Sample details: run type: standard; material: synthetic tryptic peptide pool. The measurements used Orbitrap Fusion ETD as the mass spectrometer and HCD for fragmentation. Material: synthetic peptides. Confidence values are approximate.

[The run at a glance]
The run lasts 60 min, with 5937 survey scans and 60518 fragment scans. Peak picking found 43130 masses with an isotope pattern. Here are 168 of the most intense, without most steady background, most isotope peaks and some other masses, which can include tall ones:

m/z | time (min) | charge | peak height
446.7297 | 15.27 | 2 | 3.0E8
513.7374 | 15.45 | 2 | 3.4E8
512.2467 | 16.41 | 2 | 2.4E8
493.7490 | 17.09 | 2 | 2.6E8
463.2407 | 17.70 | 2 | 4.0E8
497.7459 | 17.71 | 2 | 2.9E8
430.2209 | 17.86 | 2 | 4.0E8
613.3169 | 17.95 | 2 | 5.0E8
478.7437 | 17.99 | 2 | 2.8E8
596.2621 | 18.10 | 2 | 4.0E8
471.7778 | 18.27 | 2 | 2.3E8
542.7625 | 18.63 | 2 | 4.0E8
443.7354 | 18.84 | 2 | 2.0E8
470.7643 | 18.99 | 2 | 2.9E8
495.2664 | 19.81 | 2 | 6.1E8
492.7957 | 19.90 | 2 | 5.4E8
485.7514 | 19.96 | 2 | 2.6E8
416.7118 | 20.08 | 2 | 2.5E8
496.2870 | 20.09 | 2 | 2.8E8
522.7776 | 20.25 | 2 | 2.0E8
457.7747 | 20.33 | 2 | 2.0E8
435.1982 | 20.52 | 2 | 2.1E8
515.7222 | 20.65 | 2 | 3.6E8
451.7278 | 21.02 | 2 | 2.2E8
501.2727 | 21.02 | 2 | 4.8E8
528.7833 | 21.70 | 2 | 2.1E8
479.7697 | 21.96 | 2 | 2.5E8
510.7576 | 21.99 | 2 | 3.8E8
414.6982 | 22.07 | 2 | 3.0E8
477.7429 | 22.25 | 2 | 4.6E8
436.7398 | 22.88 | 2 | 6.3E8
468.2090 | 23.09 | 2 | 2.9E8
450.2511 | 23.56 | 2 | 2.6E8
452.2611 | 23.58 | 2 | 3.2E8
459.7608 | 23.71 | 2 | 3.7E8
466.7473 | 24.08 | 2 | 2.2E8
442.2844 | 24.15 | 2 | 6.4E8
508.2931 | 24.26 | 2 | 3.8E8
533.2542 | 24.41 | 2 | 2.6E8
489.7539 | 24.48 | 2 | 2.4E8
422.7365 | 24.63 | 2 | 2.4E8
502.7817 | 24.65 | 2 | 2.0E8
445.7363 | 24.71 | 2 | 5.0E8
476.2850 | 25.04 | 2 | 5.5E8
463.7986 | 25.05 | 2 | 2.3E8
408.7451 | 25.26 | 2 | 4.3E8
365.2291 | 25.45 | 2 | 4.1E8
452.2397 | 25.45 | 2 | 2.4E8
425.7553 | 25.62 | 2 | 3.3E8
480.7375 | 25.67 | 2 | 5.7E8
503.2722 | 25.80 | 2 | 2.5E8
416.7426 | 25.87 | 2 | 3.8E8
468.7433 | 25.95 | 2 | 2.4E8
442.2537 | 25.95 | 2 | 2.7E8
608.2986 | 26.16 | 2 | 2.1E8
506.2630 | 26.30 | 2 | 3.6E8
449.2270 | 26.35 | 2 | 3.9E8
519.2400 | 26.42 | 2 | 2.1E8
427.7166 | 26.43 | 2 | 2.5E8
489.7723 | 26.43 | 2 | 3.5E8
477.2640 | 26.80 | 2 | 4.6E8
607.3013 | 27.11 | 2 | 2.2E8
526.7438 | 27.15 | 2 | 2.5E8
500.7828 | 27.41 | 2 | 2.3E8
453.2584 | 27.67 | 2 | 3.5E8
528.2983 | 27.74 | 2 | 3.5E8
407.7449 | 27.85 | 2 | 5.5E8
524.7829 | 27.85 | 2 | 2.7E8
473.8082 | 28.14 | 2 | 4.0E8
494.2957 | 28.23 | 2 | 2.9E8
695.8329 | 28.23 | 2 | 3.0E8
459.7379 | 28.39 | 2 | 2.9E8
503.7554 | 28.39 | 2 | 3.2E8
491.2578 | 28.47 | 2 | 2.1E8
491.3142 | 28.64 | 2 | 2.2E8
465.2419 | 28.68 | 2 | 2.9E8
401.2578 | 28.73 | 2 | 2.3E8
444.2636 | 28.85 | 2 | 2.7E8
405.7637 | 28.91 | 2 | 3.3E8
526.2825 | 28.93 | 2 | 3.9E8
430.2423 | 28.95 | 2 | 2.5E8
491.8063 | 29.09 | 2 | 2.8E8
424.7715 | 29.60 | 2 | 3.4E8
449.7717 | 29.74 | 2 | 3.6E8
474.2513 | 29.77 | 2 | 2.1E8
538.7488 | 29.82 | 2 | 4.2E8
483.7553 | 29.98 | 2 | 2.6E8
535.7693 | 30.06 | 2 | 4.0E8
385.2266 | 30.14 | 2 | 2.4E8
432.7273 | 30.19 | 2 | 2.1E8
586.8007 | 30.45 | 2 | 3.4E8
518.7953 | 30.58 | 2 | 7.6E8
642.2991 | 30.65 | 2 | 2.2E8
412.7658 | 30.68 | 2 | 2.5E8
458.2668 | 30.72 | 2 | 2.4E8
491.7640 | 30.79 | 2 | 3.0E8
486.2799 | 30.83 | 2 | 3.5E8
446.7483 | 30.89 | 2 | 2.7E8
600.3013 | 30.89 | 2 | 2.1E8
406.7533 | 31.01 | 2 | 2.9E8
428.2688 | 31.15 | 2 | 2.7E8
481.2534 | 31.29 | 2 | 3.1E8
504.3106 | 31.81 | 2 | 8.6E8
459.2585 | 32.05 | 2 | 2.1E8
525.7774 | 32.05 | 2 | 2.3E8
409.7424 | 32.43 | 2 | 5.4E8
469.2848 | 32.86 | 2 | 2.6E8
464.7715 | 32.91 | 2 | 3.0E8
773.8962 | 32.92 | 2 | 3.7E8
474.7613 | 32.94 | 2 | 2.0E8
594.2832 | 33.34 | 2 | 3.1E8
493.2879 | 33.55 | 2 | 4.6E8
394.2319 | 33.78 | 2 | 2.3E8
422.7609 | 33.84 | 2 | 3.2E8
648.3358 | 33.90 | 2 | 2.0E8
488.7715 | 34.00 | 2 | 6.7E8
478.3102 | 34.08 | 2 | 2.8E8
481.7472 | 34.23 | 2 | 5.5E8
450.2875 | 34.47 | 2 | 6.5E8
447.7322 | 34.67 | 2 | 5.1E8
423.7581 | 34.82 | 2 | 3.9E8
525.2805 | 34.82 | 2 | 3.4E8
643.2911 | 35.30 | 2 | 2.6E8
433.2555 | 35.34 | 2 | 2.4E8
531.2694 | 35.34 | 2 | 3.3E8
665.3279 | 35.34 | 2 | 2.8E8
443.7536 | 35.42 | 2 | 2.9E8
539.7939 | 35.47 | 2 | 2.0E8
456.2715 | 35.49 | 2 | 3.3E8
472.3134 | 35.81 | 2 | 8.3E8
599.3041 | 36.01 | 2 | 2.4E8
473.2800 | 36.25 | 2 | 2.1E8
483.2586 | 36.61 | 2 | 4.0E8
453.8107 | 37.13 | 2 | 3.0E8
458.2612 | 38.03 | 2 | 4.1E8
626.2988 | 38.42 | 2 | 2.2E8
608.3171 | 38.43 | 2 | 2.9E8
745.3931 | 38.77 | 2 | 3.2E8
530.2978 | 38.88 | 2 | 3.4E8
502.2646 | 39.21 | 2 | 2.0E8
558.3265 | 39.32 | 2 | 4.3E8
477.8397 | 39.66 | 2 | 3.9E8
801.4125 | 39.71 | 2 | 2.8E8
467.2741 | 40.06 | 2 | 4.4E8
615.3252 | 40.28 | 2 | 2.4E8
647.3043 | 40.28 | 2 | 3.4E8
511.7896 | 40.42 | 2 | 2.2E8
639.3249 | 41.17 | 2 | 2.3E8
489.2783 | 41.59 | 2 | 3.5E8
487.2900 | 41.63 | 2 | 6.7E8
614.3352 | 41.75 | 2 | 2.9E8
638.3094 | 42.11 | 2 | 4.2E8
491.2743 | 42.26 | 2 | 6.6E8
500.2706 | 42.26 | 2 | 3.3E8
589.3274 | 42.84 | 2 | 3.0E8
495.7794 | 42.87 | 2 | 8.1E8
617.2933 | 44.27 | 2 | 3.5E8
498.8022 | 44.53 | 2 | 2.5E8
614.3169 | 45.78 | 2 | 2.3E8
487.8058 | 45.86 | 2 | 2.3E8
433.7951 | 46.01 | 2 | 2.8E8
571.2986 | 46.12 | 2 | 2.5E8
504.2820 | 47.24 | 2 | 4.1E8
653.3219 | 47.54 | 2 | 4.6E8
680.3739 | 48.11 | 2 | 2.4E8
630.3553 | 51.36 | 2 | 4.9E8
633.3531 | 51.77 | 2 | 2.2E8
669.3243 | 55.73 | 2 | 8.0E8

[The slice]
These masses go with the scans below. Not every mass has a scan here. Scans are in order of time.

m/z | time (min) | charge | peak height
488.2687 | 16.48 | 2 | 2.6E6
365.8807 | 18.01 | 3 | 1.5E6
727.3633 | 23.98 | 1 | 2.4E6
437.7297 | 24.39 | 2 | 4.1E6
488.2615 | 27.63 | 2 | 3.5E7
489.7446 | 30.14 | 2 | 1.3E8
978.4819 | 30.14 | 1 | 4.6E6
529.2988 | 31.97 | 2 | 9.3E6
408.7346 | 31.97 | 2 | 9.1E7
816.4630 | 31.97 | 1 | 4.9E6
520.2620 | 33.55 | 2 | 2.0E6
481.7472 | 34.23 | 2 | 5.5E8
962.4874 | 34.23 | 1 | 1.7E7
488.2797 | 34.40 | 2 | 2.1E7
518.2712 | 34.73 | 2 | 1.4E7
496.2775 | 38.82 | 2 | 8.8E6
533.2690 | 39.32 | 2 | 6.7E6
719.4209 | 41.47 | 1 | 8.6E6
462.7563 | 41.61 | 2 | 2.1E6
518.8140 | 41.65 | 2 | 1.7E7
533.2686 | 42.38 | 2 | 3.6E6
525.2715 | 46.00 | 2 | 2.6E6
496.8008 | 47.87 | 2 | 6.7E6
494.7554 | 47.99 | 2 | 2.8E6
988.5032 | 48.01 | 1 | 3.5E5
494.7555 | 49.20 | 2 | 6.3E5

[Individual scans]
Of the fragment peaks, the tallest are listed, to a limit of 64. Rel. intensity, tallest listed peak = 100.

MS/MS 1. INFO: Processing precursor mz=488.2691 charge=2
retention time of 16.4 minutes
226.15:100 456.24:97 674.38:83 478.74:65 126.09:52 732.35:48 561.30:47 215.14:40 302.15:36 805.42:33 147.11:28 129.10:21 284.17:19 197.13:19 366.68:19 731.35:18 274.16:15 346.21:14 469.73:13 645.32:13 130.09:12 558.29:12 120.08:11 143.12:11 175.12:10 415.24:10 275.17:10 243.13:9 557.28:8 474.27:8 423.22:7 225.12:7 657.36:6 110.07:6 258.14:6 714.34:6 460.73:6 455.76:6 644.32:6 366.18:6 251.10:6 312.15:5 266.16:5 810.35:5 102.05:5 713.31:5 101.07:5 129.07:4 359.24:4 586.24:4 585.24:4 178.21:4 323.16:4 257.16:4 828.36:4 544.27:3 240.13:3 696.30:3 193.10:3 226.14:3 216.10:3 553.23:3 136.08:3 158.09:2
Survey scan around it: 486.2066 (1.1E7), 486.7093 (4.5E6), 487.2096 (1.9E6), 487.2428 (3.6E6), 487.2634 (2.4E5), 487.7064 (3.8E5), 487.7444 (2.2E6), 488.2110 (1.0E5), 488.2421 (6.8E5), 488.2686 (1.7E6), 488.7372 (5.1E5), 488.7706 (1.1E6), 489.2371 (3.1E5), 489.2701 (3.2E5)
Call: K(+42.01)MISQAQK
Confidence: 70%
Other possibilities: (+42.01)-KMISQAQK (prob. 20%)
Explained peaks (first sequence):
101.07  imm Q
126.09  imm K(ac)-NH3
129.10  y1-H2O
130.09  y1-NH3
143.12  a1
147.11  y1
257.16  y2-H2O
258.14  y2-NH3
274.16  a2
275.17  y2
302.15  b2
346.21  y3
474.27  y4
544.27  y5-NH3
561.30  y5
657.36  y6-NH3
674.38  y6
805.42  y7

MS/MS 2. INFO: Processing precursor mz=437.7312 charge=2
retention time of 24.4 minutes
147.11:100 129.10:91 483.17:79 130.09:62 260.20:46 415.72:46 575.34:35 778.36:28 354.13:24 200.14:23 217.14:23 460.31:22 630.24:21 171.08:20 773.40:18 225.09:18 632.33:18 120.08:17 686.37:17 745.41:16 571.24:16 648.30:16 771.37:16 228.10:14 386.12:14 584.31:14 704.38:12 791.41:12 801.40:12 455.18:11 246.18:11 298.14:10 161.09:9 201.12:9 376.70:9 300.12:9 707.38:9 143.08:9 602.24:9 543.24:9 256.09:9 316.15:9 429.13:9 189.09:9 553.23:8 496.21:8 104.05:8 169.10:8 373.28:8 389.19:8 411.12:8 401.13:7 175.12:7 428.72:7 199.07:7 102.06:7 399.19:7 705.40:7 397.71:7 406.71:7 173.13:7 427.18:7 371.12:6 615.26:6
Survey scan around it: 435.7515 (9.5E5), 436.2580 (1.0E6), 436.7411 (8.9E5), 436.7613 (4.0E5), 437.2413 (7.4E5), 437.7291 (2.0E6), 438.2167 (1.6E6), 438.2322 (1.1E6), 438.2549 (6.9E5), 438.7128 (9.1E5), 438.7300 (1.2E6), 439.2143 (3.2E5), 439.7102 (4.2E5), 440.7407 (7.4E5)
Call: T(-18.01)SEDSLLK
Confidence: 40%
Other possibilities: TS(-18.01)EDSLLK (prob. 40%); TSE(-18.01)DSLLK (prob. 5%)
Explained peaks (first sequence):
102.06  imm E
129.10  y1-H2O
130.09  y1-NH3
143.08  a2
147.11  y1
171.08  b2
260.20  y2
298.14  int DSL-H2O
300.12  b3
316.15  int DSL
373.28  y3
428.72  precursor-H2O++
460.31  y4
575.34  y5
615.26  b6
686.37  y6-H2O
704.38  y6
773.40  y7-H2O
791.41  y7

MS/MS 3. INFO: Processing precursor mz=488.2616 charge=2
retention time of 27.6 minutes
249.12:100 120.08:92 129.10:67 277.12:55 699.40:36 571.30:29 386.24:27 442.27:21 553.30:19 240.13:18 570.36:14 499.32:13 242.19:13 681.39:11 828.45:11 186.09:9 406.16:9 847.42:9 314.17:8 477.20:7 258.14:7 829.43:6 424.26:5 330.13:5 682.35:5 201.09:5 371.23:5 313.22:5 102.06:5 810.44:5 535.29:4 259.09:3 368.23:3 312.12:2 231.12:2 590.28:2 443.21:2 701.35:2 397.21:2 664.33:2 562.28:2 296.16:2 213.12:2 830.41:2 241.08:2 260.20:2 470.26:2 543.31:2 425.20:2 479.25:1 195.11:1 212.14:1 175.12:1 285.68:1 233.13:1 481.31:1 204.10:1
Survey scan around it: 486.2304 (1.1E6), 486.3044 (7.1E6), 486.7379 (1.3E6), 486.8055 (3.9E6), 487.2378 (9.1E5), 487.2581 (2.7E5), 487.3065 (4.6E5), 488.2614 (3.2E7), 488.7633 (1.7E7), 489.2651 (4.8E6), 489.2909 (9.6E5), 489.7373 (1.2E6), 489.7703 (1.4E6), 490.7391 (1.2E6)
Call: no peptide assigned

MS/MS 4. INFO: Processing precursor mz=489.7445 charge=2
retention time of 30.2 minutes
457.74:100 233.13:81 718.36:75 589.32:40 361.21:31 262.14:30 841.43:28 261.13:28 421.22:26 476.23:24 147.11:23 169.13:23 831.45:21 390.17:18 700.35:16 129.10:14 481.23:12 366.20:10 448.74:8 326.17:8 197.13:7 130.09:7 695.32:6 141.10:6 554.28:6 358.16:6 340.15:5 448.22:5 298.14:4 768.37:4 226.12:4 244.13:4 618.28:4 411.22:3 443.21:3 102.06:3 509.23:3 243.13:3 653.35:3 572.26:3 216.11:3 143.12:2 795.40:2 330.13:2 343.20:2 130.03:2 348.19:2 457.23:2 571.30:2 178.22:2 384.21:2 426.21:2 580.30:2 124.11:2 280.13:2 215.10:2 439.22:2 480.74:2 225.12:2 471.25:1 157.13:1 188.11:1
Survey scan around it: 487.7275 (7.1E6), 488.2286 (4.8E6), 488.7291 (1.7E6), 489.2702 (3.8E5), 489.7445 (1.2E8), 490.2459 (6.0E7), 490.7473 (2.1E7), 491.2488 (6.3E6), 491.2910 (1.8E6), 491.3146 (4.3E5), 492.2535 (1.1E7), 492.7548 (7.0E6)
Call: M(+15.99)LELDVDK
Confidence: 99%
Explained peaks:
102.06  imm E
129.10  y1-H2O
130.09  y1-NH3
147.11  y1
197.13  b2-CH4SO
215.10  int DV
225.12  int LE-H2O
233.13  a2
243.13  int LE
244.13  y2-H2O
261.13  b2
262.14  y2
326.17  b3-CH4SO
330.13  int DVD
340.15  int ELD-H2O
343.20  y3-H2O
358.16  int ELD
361.21  y3
390.17  b3
443.21  int LDVD
457.23  int ELDV
457.74  precursor-CH4SO++
471.25  int LELD
476.23  y4
480.74  precursor-H2O++
481.23  precursor-NH3++
554.28  b5-CH4SO
571.30  y5-H2O
589.32  y5
618.28  b5
653.35  b6-CH4SO
700.35  y6-H2O
718.36  y6
831.45  y7

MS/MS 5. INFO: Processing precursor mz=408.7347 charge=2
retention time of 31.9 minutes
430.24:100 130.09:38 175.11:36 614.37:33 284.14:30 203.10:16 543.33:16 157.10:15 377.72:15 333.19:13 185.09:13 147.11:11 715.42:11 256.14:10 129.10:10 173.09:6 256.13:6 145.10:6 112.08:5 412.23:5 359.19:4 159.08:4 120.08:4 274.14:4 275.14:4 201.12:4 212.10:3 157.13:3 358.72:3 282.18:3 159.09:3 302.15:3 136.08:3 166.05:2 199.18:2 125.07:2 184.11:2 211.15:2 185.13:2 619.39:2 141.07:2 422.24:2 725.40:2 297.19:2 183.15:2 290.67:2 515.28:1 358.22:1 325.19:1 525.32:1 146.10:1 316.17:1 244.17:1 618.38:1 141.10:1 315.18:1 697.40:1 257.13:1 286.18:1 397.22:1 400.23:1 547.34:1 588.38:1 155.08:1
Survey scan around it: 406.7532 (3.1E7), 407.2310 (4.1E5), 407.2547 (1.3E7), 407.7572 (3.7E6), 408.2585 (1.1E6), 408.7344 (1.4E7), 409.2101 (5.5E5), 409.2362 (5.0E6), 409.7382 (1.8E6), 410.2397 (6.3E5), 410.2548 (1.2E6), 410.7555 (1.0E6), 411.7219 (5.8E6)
Call: TALTPWK
Confidence: 99%
Explained peaks:
129.10  y1-H2O
130.09  y1-NH3
145.10  a2
147.11  y1
155.08  b2-H2O
159.09  imm W
173.09  b2
286.18  b3
315.18  y2-H2O
316.17  y2-NH3
333.19  y2
412.23  y3-H2O
430.24  y3
697.40  y6-H2O
715.42  y6

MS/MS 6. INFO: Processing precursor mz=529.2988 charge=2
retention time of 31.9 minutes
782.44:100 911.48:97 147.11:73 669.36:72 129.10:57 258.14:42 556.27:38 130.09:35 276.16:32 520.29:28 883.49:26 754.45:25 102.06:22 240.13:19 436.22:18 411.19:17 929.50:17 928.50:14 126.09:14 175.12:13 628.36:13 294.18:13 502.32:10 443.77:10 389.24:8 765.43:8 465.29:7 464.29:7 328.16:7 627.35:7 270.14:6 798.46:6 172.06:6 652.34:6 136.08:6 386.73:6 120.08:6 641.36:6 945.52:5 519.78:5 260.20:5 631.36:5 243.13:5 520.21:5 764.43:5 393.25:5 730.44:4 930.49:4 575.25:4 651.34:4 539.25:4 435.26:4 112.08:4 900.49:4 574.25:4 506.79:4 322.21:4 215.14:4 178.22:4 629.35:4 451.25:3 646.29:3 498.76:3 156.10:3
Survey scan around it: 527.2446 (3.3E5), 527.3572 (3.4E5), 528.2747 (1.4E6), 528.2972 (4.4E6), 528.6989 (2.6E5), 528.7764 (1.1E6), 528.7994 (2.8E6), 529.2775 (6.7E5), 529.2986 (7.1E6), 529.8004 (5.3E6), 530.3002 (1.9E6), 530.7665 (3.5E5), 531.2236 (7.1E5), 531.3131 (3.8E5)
Call: (+42.01)-ERVELLEK
Confidence: 70%
Other possibilities: (+42.01)-ERVELIEK (prob. 5%)
Explained peaks (first sequence):
102.06  imm E
129.10  y1-H2O
130.09  y1-NH3
147.11  y1
172.06  b1
215.14  int EL-CO
243.13  int EL
258.14  y2-H2O
276.16  y2
328.16  b2
389.24  y3
435.26  y7-NH3++
443.77  y7++
502.32  y4
520.29  precursor-H2O++
539.25  b4-NH3
556.27  b4
631.36  y5
641.36  a5
651.34  b5-H2O
669.36  b5
730.44  y6
754.45  a6
764.43  b6-H2O
782.44  b6
883.49  a7
911.48  b7

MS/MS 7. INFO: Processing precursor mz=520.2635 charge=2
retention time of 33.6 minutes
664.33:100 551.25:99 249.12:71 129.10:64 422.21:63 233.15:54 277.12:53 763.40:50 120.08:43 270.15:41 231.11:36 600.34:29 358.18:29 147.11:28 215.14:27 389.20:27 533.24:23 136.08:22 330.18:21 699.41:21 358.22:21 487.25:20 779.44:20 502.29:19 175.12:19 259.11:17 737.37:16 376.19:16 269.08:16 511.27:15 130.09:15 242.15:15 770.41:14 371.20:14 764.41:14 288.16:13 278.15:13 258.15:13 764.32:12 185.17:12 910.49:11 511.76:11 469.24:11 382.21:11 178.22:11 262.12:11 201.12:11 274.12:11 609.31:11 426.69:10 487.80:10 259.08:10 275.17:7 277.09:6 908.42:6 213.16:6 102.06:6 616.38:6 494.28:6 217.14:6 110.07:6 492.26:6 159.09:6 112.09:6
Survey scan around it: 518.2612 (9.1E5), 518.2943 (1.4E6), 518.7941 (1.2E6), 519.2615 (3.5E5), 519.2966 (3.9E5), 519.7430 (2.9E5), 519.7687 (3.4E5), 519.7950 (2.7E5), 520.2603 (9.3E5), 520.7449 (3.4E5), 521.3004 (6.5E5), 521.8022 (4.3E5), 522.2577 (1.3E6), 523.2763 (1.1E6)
Call: EFVLEM(+15.99)QK
Confidence: 90%
Explained peaks:
102.06  a1
120.08  imm F
129.10  y1-H2O
130.09  y1-NH3
147.11  y1
185.17  int VL-CO
213.16  int VL
249.12  a2
258.15  y2-NH3
259.08  int EM(+15.99)-H2O
259.11  b2-H2O
275.17  y2
277.09  int EM(+15.99)
277.12  b2
358.18  b3-H2O
376.19  b3
382.21  y6++
422.21  y3
487.25  y4-CH4SO
533.24  y4-H2O
551.25  y4
600.34  y5-CH4SO
664.33  y5
699.41  y6-CH4SO
763.40  y6

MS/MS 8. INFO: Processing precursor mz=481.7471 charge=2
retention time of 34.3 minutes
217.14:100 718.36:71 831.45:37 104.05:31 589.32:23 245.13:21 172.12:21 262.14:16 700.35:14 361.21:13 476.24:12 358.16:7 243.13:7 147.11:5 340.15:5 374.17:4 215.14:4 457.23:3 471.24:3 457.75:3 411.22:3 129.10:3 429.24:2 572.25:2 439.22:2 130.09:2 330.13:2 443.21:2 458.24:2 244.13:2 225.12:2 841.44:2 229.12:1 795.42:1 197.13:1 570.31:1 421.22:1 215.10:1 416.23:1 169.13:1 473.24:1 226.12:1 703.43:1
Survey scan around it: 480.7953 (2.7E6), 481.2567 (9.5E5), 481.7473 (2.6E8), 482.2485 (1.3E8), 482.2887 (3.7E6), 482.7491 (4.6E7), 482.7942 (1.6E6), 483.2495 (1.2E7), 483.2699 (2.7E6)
Against scan 4, the neutral mass is about 15.99 Da lighter. Recurring here: scan 4's y1, y2, y3, y4, y5, y6 and y7. Shifted by that mass: scan 4's b2 to 245.13, b3 to 374.17.
Call: MLELDVDK
Confidence: 99%
Explained peaks:
104.05  imm M
129.10  y1-H2O
130.09  y1-NH3
147.11  y1
215.10  int DV
215.14  int LE-CO
217.14  a2
225.12  int LE-H2O
229.12  int LD
243.13  int LE
244.13  y2-H2O
245.13  b2
262.14  y2
330.13  int DVD
340.15  int ELD-H2O
358.16  int ELD
361.21  y3
374.17  b3
416.23  y7++
443.21  int LDVD
457.23  int ELDV
471.24  int LELD
473.24  precursor-NH3++
476.24  y4
589.32  y5
700.35  y6-H2O
718.36  y6
831.45  y7

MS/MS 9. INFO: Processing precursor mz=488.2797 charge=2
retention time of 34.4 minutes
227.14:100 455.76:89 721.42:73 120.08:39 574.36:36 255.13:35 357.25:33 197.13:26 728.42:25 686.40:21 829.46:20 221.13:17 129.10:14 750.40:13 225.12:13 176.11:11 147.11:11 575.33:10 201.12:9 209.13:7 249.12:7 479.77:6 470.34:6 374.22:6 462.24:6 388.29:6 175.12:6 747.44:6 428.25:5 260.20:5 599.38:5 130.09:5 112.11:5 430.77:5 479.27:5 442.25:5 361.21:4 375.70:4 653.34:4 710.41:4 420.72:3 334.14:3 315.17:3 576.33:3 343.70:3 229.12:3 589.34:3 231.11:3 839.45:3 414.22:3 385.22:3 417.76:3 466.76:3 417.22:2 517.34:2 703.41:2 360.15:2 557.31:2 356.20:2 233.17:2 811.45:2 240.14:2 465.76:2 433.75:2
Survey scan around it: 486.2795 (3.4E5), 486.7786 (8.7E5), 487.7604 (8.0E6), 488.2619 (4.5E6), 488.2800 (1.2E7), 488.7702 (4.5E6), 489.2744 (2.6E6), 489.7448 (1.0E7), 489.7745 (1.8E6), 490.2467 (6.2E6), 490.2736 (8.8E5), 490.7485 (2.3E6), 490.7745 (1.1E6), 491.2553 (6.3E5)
Call: (+26.02)-DLFGEKIK
Confidence: 65%
Explained peaks:
120.08  imm F
129.10  y1-H2O
130.09  y1-NH3
147.11  y1
227.14  a2
255.13  b2
260.20  y2
315.17  int GEK
334.14  int FGE
361.21  y6++
388.29  y3
417.76  y7++
428.25  int GEKI
462.24  int FGEK
479.27  precursor-H2O++
479.77  precursor-NH3++
517.34  y4
574.36  y5
703.41  y6-H2O
721.42  y6

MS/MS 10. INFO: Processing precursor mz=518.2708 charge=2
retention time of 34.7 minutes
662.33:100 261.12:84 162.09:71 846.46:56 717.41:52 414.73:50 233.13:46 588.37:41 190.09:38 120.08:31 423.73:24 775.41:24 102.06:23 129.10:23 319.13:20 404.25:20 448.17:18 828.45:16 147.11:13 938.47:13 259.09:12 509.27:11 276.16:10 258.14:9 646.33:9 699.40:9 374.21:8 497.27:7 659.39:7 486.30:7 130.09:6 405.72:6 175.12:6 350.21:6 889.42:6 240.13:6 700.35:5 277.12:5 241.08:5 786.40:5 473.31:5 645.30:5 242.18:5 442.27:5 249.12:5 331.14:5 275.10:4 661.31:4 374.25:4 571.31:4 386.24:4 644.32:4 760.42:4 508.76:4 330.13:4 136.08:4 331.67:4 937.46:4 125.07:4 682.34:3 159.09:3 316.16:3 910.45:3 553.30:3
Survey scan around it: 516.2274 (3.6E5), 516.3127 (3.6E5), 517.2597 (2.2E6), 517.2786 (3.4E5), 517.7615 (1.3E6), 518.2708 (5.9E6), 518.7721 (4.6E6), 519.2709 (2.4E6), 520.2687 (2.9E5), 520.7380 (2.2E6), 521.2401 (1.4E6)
Call: (+42.01)-FEEALKEK
Confidence: 85%
Explained peaks:
102.06  imm E
120.08  imm F
129.10  y1-H2O
130.09  y1-NH3
147.11  y1
162.09  a1
190.09  b1
241.08  int EE-H2O
242.18  int LK
258.14  y2-H2O
259.09  int EE
276.16  y2
319.13  b2
330.13  int EEA
350.21  y6-H2O++
386.24  y3-H2O
404.25  y3
414.73  y7-H2O++
423.73  y7++
442.27  int EALK
448.17  b3
509.27  precursor-H2O++
588.37  y5
699.40  y6-H2O
717.41  y6
828.45  y7-H2O
846.46  y7
889.42  b7

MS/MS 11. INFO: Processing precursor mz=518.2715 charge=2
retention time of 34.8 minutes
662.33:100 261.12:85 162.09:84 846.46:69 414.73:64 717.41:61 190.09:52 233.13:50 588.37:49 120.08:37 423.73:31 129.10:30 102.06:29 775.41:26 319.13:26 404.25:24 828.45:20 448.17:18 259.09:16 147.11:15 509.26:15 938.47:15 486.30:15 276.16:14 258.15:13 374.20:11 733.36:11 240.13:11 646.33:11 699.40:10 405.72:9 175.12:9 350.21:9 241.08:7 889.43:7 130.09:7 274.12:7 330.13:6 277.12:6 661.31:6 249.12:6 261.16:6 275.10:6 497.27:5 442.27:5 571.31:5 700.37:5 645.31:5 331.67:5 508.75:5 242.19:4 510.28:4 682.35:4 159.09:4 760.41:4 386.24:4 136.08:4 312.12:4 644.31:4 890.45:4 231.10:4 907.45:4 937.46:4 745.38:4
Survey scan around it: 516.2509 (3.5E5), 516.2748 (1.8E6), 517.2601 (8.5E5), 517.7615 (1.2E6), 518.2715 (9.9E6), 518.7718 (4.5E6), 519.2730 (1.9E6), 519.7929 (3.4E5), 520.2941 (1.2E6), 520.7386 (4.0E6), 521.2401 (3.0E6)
Same precursor as scan 10 and at about the same time. Recurring here: that scan's b7, y1, y2, y3, y5, y6, y7 and y7++.
Call: (+42.01)-FEEALKEK
Confidence: 90%
Explained peaks:
102.06  imm E
120.08  imm F
129.10  y1-H2O
130.09  y1-NH3
147.11  y1
162.09  a1
190.09  b1
231.10  int EE-CO
241.08  int EE-H2O
242.19  int LK
258.15  y2-H2O
259.09  int EE
276.16  y2
312.12  int EEA-H2O
319.13  b2
330.13  int EEA
350.21  y6-H2O++
386.24  y3-H2O
404.25  y3
414.73  y7-H2O++
423.73  y7++
442.27  int EALK
448.17  b3
509.26  precursor-H2O++
588.37  y5
699.40  y6-H2O
717.41  y6
828.45  y7-H2O
846.46  y7
889.43  b7

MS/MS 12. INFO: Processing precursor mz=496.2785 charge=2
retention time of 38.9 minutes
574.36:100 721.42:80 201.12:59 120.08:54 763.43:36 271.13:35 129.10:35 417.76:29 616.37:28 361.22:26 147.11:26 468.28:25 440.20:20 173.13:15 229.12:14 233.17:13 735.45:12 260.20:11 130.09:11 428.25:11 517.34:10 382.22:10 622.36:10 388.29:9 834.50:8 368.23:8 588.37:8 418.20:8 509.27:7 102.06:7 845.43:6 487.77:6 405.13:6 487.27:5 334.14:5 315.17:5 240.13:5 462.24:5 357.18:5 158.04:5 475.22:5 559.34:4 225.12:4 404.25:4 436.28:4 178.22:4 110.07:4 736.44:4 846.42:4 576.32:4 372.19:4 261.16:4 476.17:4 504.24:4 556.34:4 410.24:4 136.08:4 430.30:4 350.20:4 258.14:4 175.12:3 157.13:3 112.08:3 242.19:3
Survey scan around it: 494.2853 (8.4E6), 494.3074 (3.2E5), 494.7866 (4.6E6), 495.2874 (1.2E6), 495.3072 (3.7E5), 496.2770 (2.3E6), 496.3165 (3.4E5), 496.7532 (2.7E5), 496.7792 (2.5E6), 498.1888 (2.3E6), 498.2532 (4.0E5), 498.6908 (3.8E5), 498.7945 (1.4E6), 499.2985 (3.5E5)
Call: (+42.01)-DLFGEKIK
Confidence: 85%
Explained peaks:
102.06  imm E
120.08  imm F
129.10  y1-H2O
130.09  y1-NH3
147.11  y1
158.04  b1
233.17  int LF-CO
240.13  int EK-H2O
242.19  y2-H2O
258.14  int EK
260.20  y2
261.16  int LF
271.13  b2
315.17  int GEK
334.14  int FGE
361.22  y6++
388.29  y3
417.76  y7++
418.20  b3
428.25  int GEKI
462.24  int FGEK
475.22  b4
487.27  precursor-H2O++
487.77  precursor-NH3++
517.34  y4
556.34  y5-H2O
574.36  y5
721.42  y6
834.50  y7
845.43  b7

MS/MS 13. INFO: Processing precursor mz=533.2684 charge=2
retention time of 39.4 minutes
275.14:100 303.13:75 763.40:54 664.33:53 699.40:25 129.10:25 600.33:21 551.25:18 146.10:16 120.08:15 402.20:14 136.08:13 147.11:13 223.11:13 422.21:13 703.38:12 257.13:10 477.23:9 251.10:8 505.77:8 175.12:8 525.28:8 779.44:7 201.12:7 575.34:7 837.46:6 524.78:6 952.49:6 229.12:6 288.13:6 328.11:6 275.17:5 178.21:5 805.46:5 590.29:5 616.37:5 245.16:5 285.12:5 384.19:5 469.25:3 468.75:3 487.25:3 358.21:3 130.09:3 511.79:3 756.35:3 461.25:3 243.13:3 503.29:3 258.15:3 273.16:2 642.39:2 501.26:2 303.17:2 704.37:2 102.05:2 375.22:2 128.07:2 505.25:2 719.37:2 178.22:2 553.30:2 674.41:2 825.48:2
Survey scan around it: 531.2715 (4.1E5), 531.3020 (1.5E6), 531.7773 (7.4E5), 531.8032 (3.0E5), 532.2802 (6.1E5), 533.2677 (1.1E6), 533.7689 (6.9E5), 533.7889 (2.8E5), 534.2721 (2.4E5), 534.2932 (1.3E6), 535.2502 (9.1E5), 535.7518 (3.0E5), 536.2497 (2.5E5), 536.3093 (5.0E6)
Relative to scan 7, the neutral mass is about 26.01 Da heavier. Shared peaks include scan 7's y1, y2, y3, y4, y5 and y6. Shifted by that mass: that scan's b2 to 303.13, b3 to 402.20.
Call: (+26.02)-EFVLEM(+15.99)QK
Confidence: 65%
Explained peaks:
102.05  imm E
120.08  imm F
128.07  a1
129.10  y1-H2O
130.09  y1-NH3
147.11  y1
243.13  int LE
258.15  y2-NH3
275.14  a2
275.17  y2
285.12  b2-H2O
303.13  b2
358.21  y3-CH4SO
384.19  b3-H2O
402.20  b3
422.21  y3
487.25  y4-CH4SO
551.25  y4
600.33  y5-CH4SO
664.33  y5
699.40  y6-CH4SO
763.40  y6

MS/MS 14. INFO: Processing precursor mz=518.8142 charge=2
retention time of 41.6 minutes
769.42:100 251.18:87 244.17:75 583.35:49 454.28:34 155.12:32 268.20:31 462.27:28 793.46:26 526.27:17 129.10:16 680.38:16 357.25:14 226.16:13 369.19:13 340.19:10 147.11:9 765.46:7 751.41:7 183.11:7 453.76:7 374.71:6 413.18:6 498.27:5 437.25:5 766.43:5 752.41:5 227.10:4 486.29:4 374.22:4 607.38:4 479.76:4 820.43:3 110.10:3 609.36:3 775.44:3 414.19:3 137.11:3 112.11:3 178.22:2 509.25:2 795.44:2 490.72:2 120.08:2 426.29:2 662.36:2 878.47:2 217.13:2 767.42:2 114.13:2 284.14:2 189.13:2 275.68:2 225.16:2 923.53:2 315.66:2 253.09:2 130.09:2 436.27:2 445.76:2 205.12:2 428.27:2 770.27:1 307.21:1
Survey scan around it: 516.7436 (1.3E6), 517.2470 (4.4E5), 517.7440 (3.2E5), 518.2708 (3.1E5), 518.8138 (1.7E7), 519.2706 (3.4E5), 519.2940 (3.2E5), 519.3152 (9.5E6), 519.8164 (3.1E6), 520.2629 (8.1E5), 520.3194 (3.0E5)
Call: no peptide assigned

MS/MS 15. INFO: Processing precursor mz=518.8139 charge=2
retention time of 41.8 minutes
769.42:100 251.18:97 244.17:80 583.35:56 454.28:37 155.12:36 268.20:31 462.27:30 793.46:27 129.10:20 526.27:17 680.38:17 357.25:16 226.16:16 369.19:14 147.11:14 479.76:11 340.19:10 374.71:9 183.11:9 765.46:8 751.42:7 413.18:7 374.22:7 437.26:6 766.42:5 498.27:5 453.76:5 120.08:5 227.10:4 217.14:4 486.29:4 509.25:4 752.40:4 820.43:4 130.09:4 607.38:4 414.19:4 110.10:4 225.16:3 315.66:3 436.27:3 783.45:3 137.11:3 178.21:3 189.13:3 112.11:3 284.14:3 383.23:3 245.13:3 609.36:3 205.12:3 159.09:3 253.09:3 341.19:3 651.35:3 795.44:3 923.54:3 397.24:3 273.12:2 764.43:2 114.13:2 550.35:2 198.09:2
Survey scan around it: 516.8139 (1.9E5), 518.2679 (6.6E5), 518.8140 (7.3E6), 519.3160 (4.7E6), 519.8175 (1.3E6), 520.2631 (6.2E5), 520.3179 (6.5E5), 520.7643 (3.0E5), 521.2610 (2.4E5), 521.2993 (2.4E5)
Call: unidentified

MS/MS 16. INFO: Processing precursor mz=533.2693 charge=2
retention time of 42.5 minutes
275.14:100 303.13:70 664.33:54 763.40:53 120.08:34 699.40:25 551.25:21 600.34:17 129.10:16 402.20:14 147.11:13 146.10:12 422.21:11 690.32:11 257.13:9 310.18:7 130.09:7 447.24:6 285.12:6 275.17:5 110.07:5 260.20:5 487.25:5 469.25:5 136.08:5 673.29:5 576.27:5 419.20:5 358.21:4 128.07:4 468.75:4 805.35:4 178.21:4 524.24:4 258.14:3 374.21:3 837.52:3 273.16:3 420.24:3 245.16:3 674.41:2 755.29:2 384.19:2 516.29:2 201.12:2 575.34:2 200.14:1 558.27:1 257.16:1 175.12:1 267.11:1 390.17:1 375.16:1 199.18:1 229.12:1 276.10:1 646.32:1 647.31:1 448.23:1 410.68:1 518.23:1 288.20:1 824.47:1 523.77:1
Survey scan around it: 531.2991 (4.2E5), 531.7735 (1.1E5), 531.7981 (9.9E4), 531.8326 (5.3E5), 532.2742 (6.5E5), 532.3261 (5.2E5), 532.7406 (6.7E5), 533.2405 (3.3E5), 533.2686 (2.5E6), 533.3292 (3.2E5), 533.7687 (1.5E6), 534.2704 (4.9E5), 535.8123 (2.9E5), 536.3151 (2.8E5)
Compared with scan 7, this peptide measures about 26.01 Da heavier. The peaks in common include scan 7's y1, y2, y3, y4, y5 and y6. Shifted by that mass: scan 7's b2 to 303.13, b3 to 402.20.
Call: (+26.02)-EFVLEM(+15.99)QK
Confidence: 70%
Explained peaks:
120.08  imm F
128.07  a1
129.10  y1-H2O
130.09  y1-NH3
147.11  y1
258.14  y2-NH3
275.14  a2
275.17  y2
285.12  b2-H2O
303.13  b2
358.21  y3-CH4SO
374.21  a3
384.19  b3-H2O
390.17  int LEM(+15.99)
402.20  b3
422.21  y3
487.25  y4-CH4SO
518.23  int LEM(+15.99)Q
551.25  y4
600.34  y5-CH4SO
646.32  y5-H2O
647.31  y5-NH3
664.33  y5
699.40  y6-CH4SO
763.40  y6

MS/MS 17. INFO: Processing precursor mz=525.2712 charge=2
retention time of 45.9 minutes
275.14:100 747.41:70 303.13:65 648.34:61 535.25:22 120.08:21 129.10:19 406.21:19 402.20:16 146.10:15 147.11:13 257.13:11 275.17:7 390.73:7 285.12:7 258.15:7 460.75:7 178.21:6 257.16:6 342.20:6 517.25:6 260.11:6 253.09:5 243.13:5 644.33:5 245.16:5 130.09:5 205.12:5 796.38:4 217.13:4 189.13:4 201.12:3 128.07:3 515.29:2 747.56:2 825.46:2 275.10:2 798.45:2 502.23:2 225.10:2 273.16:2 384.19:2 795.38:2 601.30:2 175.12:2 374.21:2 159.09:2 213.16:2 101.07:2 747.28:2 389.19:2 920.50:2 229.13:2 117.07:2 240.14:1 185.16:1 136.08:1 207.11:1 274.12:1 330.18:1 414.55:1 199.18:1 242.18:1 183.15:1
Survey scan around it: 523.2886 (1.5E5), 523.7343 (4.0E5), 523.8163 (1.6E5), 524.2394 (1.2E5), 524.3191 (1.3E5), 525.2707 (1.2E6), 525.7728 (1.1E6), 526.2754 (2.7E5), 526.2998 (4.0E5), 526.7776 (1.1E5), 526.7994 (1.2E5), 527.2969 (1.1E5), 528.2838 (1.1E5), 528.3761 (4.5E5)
Call: no reliable match

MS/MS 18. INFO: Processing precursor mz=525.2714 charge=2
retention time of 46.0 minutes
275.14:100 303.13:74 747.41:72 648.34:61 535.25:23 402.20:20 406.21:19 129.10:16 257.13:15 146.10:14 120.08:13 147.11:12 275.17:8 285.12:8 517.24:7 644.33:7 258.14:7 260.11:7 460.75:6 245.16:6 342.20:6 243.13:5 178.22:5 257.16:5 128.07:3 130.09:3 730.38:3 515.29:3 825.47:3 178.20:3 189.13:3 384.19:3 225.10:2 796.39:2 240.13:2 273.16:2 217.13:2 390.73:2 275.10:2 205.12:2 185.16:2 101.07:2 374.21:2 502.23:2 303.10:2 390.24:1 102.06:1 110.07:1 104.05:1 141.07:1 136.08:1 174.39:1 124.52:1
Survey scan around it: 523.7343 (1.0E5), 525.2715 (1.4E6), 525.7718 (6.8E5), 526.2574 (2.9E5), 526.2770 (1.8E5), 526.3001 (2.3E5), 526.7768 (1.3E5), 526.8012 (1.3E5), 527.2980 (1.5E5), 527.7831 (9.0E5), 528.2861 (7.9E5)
Call: (+26.02)-EFVLEMQK
Confidence: 75%
Explained peaks:
101.07  imm Q
102.06  imm E
104.05  imm M
120.08  imm F
128.07  a1
129.10  y1-H2O
130.09  y1-NH3
147.11  y1
243.13  int LE
257.16  y2-H2O
258.14  y2-NH3
260.11  int MQ
275.14  a2
275.17  y2
285.12  b2-H2O
303.13  b2
342.20  int VLE
374.21  y6++
384.19  b3-H2O
402.20  b3
406.21  y3
502.23  int LEMQ
515.29  b4
517.24  y4-H2O
535.25  y4
644.33  b5
648.34  y5
730.38  y6-NH3
747.41  y6

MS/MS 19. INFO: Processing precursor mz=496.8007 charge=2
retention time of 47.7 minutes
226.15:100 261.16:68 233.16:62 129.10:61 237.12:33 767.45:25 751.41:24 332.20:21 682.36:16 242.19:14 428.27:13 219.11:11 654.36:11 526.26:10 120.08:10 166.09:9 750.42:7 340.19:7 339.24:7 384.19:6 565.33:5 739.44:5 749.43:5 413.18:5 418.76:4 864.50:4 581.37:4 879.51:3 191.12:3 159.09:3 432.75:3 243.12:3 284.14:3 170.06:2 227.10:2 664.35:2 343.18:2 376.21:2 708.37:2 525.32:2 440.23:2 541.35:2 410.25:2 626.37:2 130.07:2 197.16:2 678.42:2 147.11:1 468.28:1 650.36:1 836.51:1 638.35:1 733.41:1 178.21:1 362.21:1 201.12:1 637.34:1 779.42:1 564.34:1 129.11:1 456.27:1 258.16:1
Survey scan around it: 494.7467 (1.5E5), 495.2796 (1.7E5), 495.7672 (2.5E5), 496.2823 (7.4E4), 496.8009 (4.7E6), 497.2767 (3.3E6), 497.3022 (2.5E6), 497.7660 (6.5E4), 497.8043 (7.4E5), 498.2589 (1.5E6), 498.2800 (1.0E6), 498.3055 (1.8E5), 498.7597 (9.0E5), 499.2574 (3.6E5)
Call: unknown

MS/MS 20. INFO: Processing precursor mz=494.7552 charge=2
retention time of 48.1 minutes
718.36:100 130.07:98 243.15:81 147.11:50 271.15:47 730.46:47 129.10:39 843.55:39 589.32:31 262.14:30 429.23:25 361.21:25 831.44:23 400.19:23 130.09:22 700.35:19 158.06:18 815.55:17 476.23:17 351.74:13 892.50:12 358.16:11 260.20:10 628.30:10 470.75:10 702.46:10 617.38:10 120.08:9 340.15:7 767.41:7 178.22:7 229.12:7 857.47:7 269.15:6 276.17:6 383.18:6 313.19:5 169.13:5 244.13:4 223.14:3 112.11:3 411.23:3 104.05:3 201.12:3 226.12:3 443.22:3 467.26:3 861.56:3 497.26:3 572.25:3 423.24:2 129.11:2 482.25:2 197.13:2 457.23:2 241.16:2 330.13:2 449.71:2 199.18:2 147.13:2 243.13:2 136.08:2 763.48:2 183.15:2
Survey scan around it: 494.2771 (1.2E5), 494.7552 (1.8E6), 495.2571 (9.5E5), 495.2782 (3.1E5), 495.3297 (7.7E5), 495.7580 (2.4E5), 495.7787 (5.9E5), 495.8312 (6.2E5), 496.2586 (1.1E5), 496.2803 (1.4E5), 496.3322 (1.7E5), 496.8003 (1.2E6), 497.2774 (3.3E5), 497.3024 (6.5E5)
Relative to scan 8, this peptide measures about 26.02 Da heavier. Recurring here: scan 8's y1, y2, y3, y4, y5, y6 and y7. Moved by the same mass: scan 8's b2 to 271.15, b3 to 400.19.
Call: (+26.02)-MLELDVDK
Confidence: 85%
Explained peaks:
104.05  imm M
129.10  y1-H2O
130.07  a1
130.09  y1-NH3
147.11  y1
158.06  b1
201.12  int LD-CO
229.12  int LD
243.15  a2
244.13  y2-H2O
262.14  y2
271.15  b2
330.13  int DVD
340.15  int ELD-H2O
358.16  int ELD
361.21  y3
400.19  b3
457.23  int ELDV
476.23  y4
589.32  y5
628.30  b5
700.35  y6-H2O
718.36  y6
831.44  y7

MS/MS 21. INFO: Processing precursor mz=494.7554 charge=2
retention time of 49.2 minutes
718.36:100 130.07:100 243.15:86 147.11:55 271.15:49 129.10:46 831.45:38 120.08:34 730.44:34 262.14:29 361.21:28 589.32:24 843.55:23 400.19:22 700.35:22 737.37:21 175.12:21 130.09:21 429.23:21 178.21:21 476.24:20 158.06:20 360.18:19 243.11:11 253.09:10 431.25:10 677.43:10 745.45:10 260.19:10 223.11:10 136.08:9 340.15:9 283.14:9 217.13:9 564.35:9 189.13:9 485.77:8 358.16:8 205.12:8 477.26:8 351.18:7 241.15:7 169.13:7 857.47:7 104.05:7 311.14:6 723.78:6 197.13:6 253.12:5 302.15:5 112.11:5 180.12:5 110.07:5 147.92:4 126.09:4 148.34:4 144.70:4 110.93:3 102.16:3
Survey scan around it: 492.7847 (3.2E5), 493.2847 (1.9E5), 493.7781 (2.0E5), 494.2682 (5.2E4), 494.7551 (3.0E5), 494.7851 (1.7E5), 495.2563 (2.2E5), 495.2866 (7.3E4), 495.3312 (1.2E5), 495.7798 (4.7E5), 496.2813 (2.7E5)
The same precursor as scan 20. Shared peaks include scan 20's b3, y1, y2, y3, y4, y5, y6 and y7.
Call: (+26.02)-MLELDVDK
Confidence: 90%
Explained peaks:
104.05  imm M
129.10  y1-H2O
130.07  a1
130.09  y1-NH3
147.11  y1
158.06  b1
243.15  a2
262.14  y2
271.15  b2
340.15  int ELD-H2O
358.16  int ELD
361.21  y3
400.19  b3
476.24  y4
589.32  y5
700.35  y6-H2O
718.36  y6
831.45  y7

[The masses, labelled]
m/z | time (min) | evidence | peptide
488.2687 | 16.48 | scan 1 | K(+42.01)MISQAQK (site uncertain)
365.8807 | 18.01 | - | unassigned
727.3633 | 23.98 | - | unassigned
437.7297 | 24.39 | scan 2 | T(-18.01)SEDSLLK (site uncertain)
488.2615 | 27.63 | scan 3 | unassigned
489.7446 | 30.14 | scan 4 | M(+15.99)LELDVDK
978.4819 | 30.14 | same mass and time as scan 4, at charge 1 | M(+15.99)LELDVDK
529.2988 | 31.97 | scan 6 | (+42.01)-ERVELLEK (uncertain)
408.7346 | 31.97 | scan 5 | TALTPWK
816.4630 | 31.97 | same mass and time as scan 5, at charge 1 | TALTPWK
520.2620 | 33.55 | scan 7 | EFVLEM(+15.99)QK
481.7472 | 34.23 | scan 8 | MLELDVDK
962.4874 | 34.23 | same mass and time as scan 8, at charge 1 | MLELDVDK
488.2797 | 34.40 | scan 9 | (+26.02)-DLFGEKIK (uncertain)
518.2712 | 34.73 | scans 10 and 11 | (+42.01)-FEEALKEK
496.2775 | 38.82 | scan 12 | (+42.01)-DLFGEKIK
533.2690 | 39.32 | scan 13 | (+26.02)-EFVLEM(+15.99)QK (uncertain)
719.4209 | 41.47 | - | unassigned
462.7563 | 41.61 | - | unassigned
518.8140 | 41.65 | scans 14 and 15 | unassigned
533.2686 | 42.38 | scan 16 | (+26.02)-EFVLEM(+15.99)QK (uncertain)
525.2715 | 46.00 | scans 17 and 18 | (+26.02)-EFVLEMQK (uncertain)
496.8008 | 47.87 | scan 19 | unassigned
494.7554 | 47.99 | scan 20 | (+26.02)-MLELDVDK
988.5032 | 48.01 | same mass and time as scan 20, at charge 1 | (+26.02)-MLELDVDK
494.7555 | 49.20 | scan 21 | (+26.02)-MLELDVDK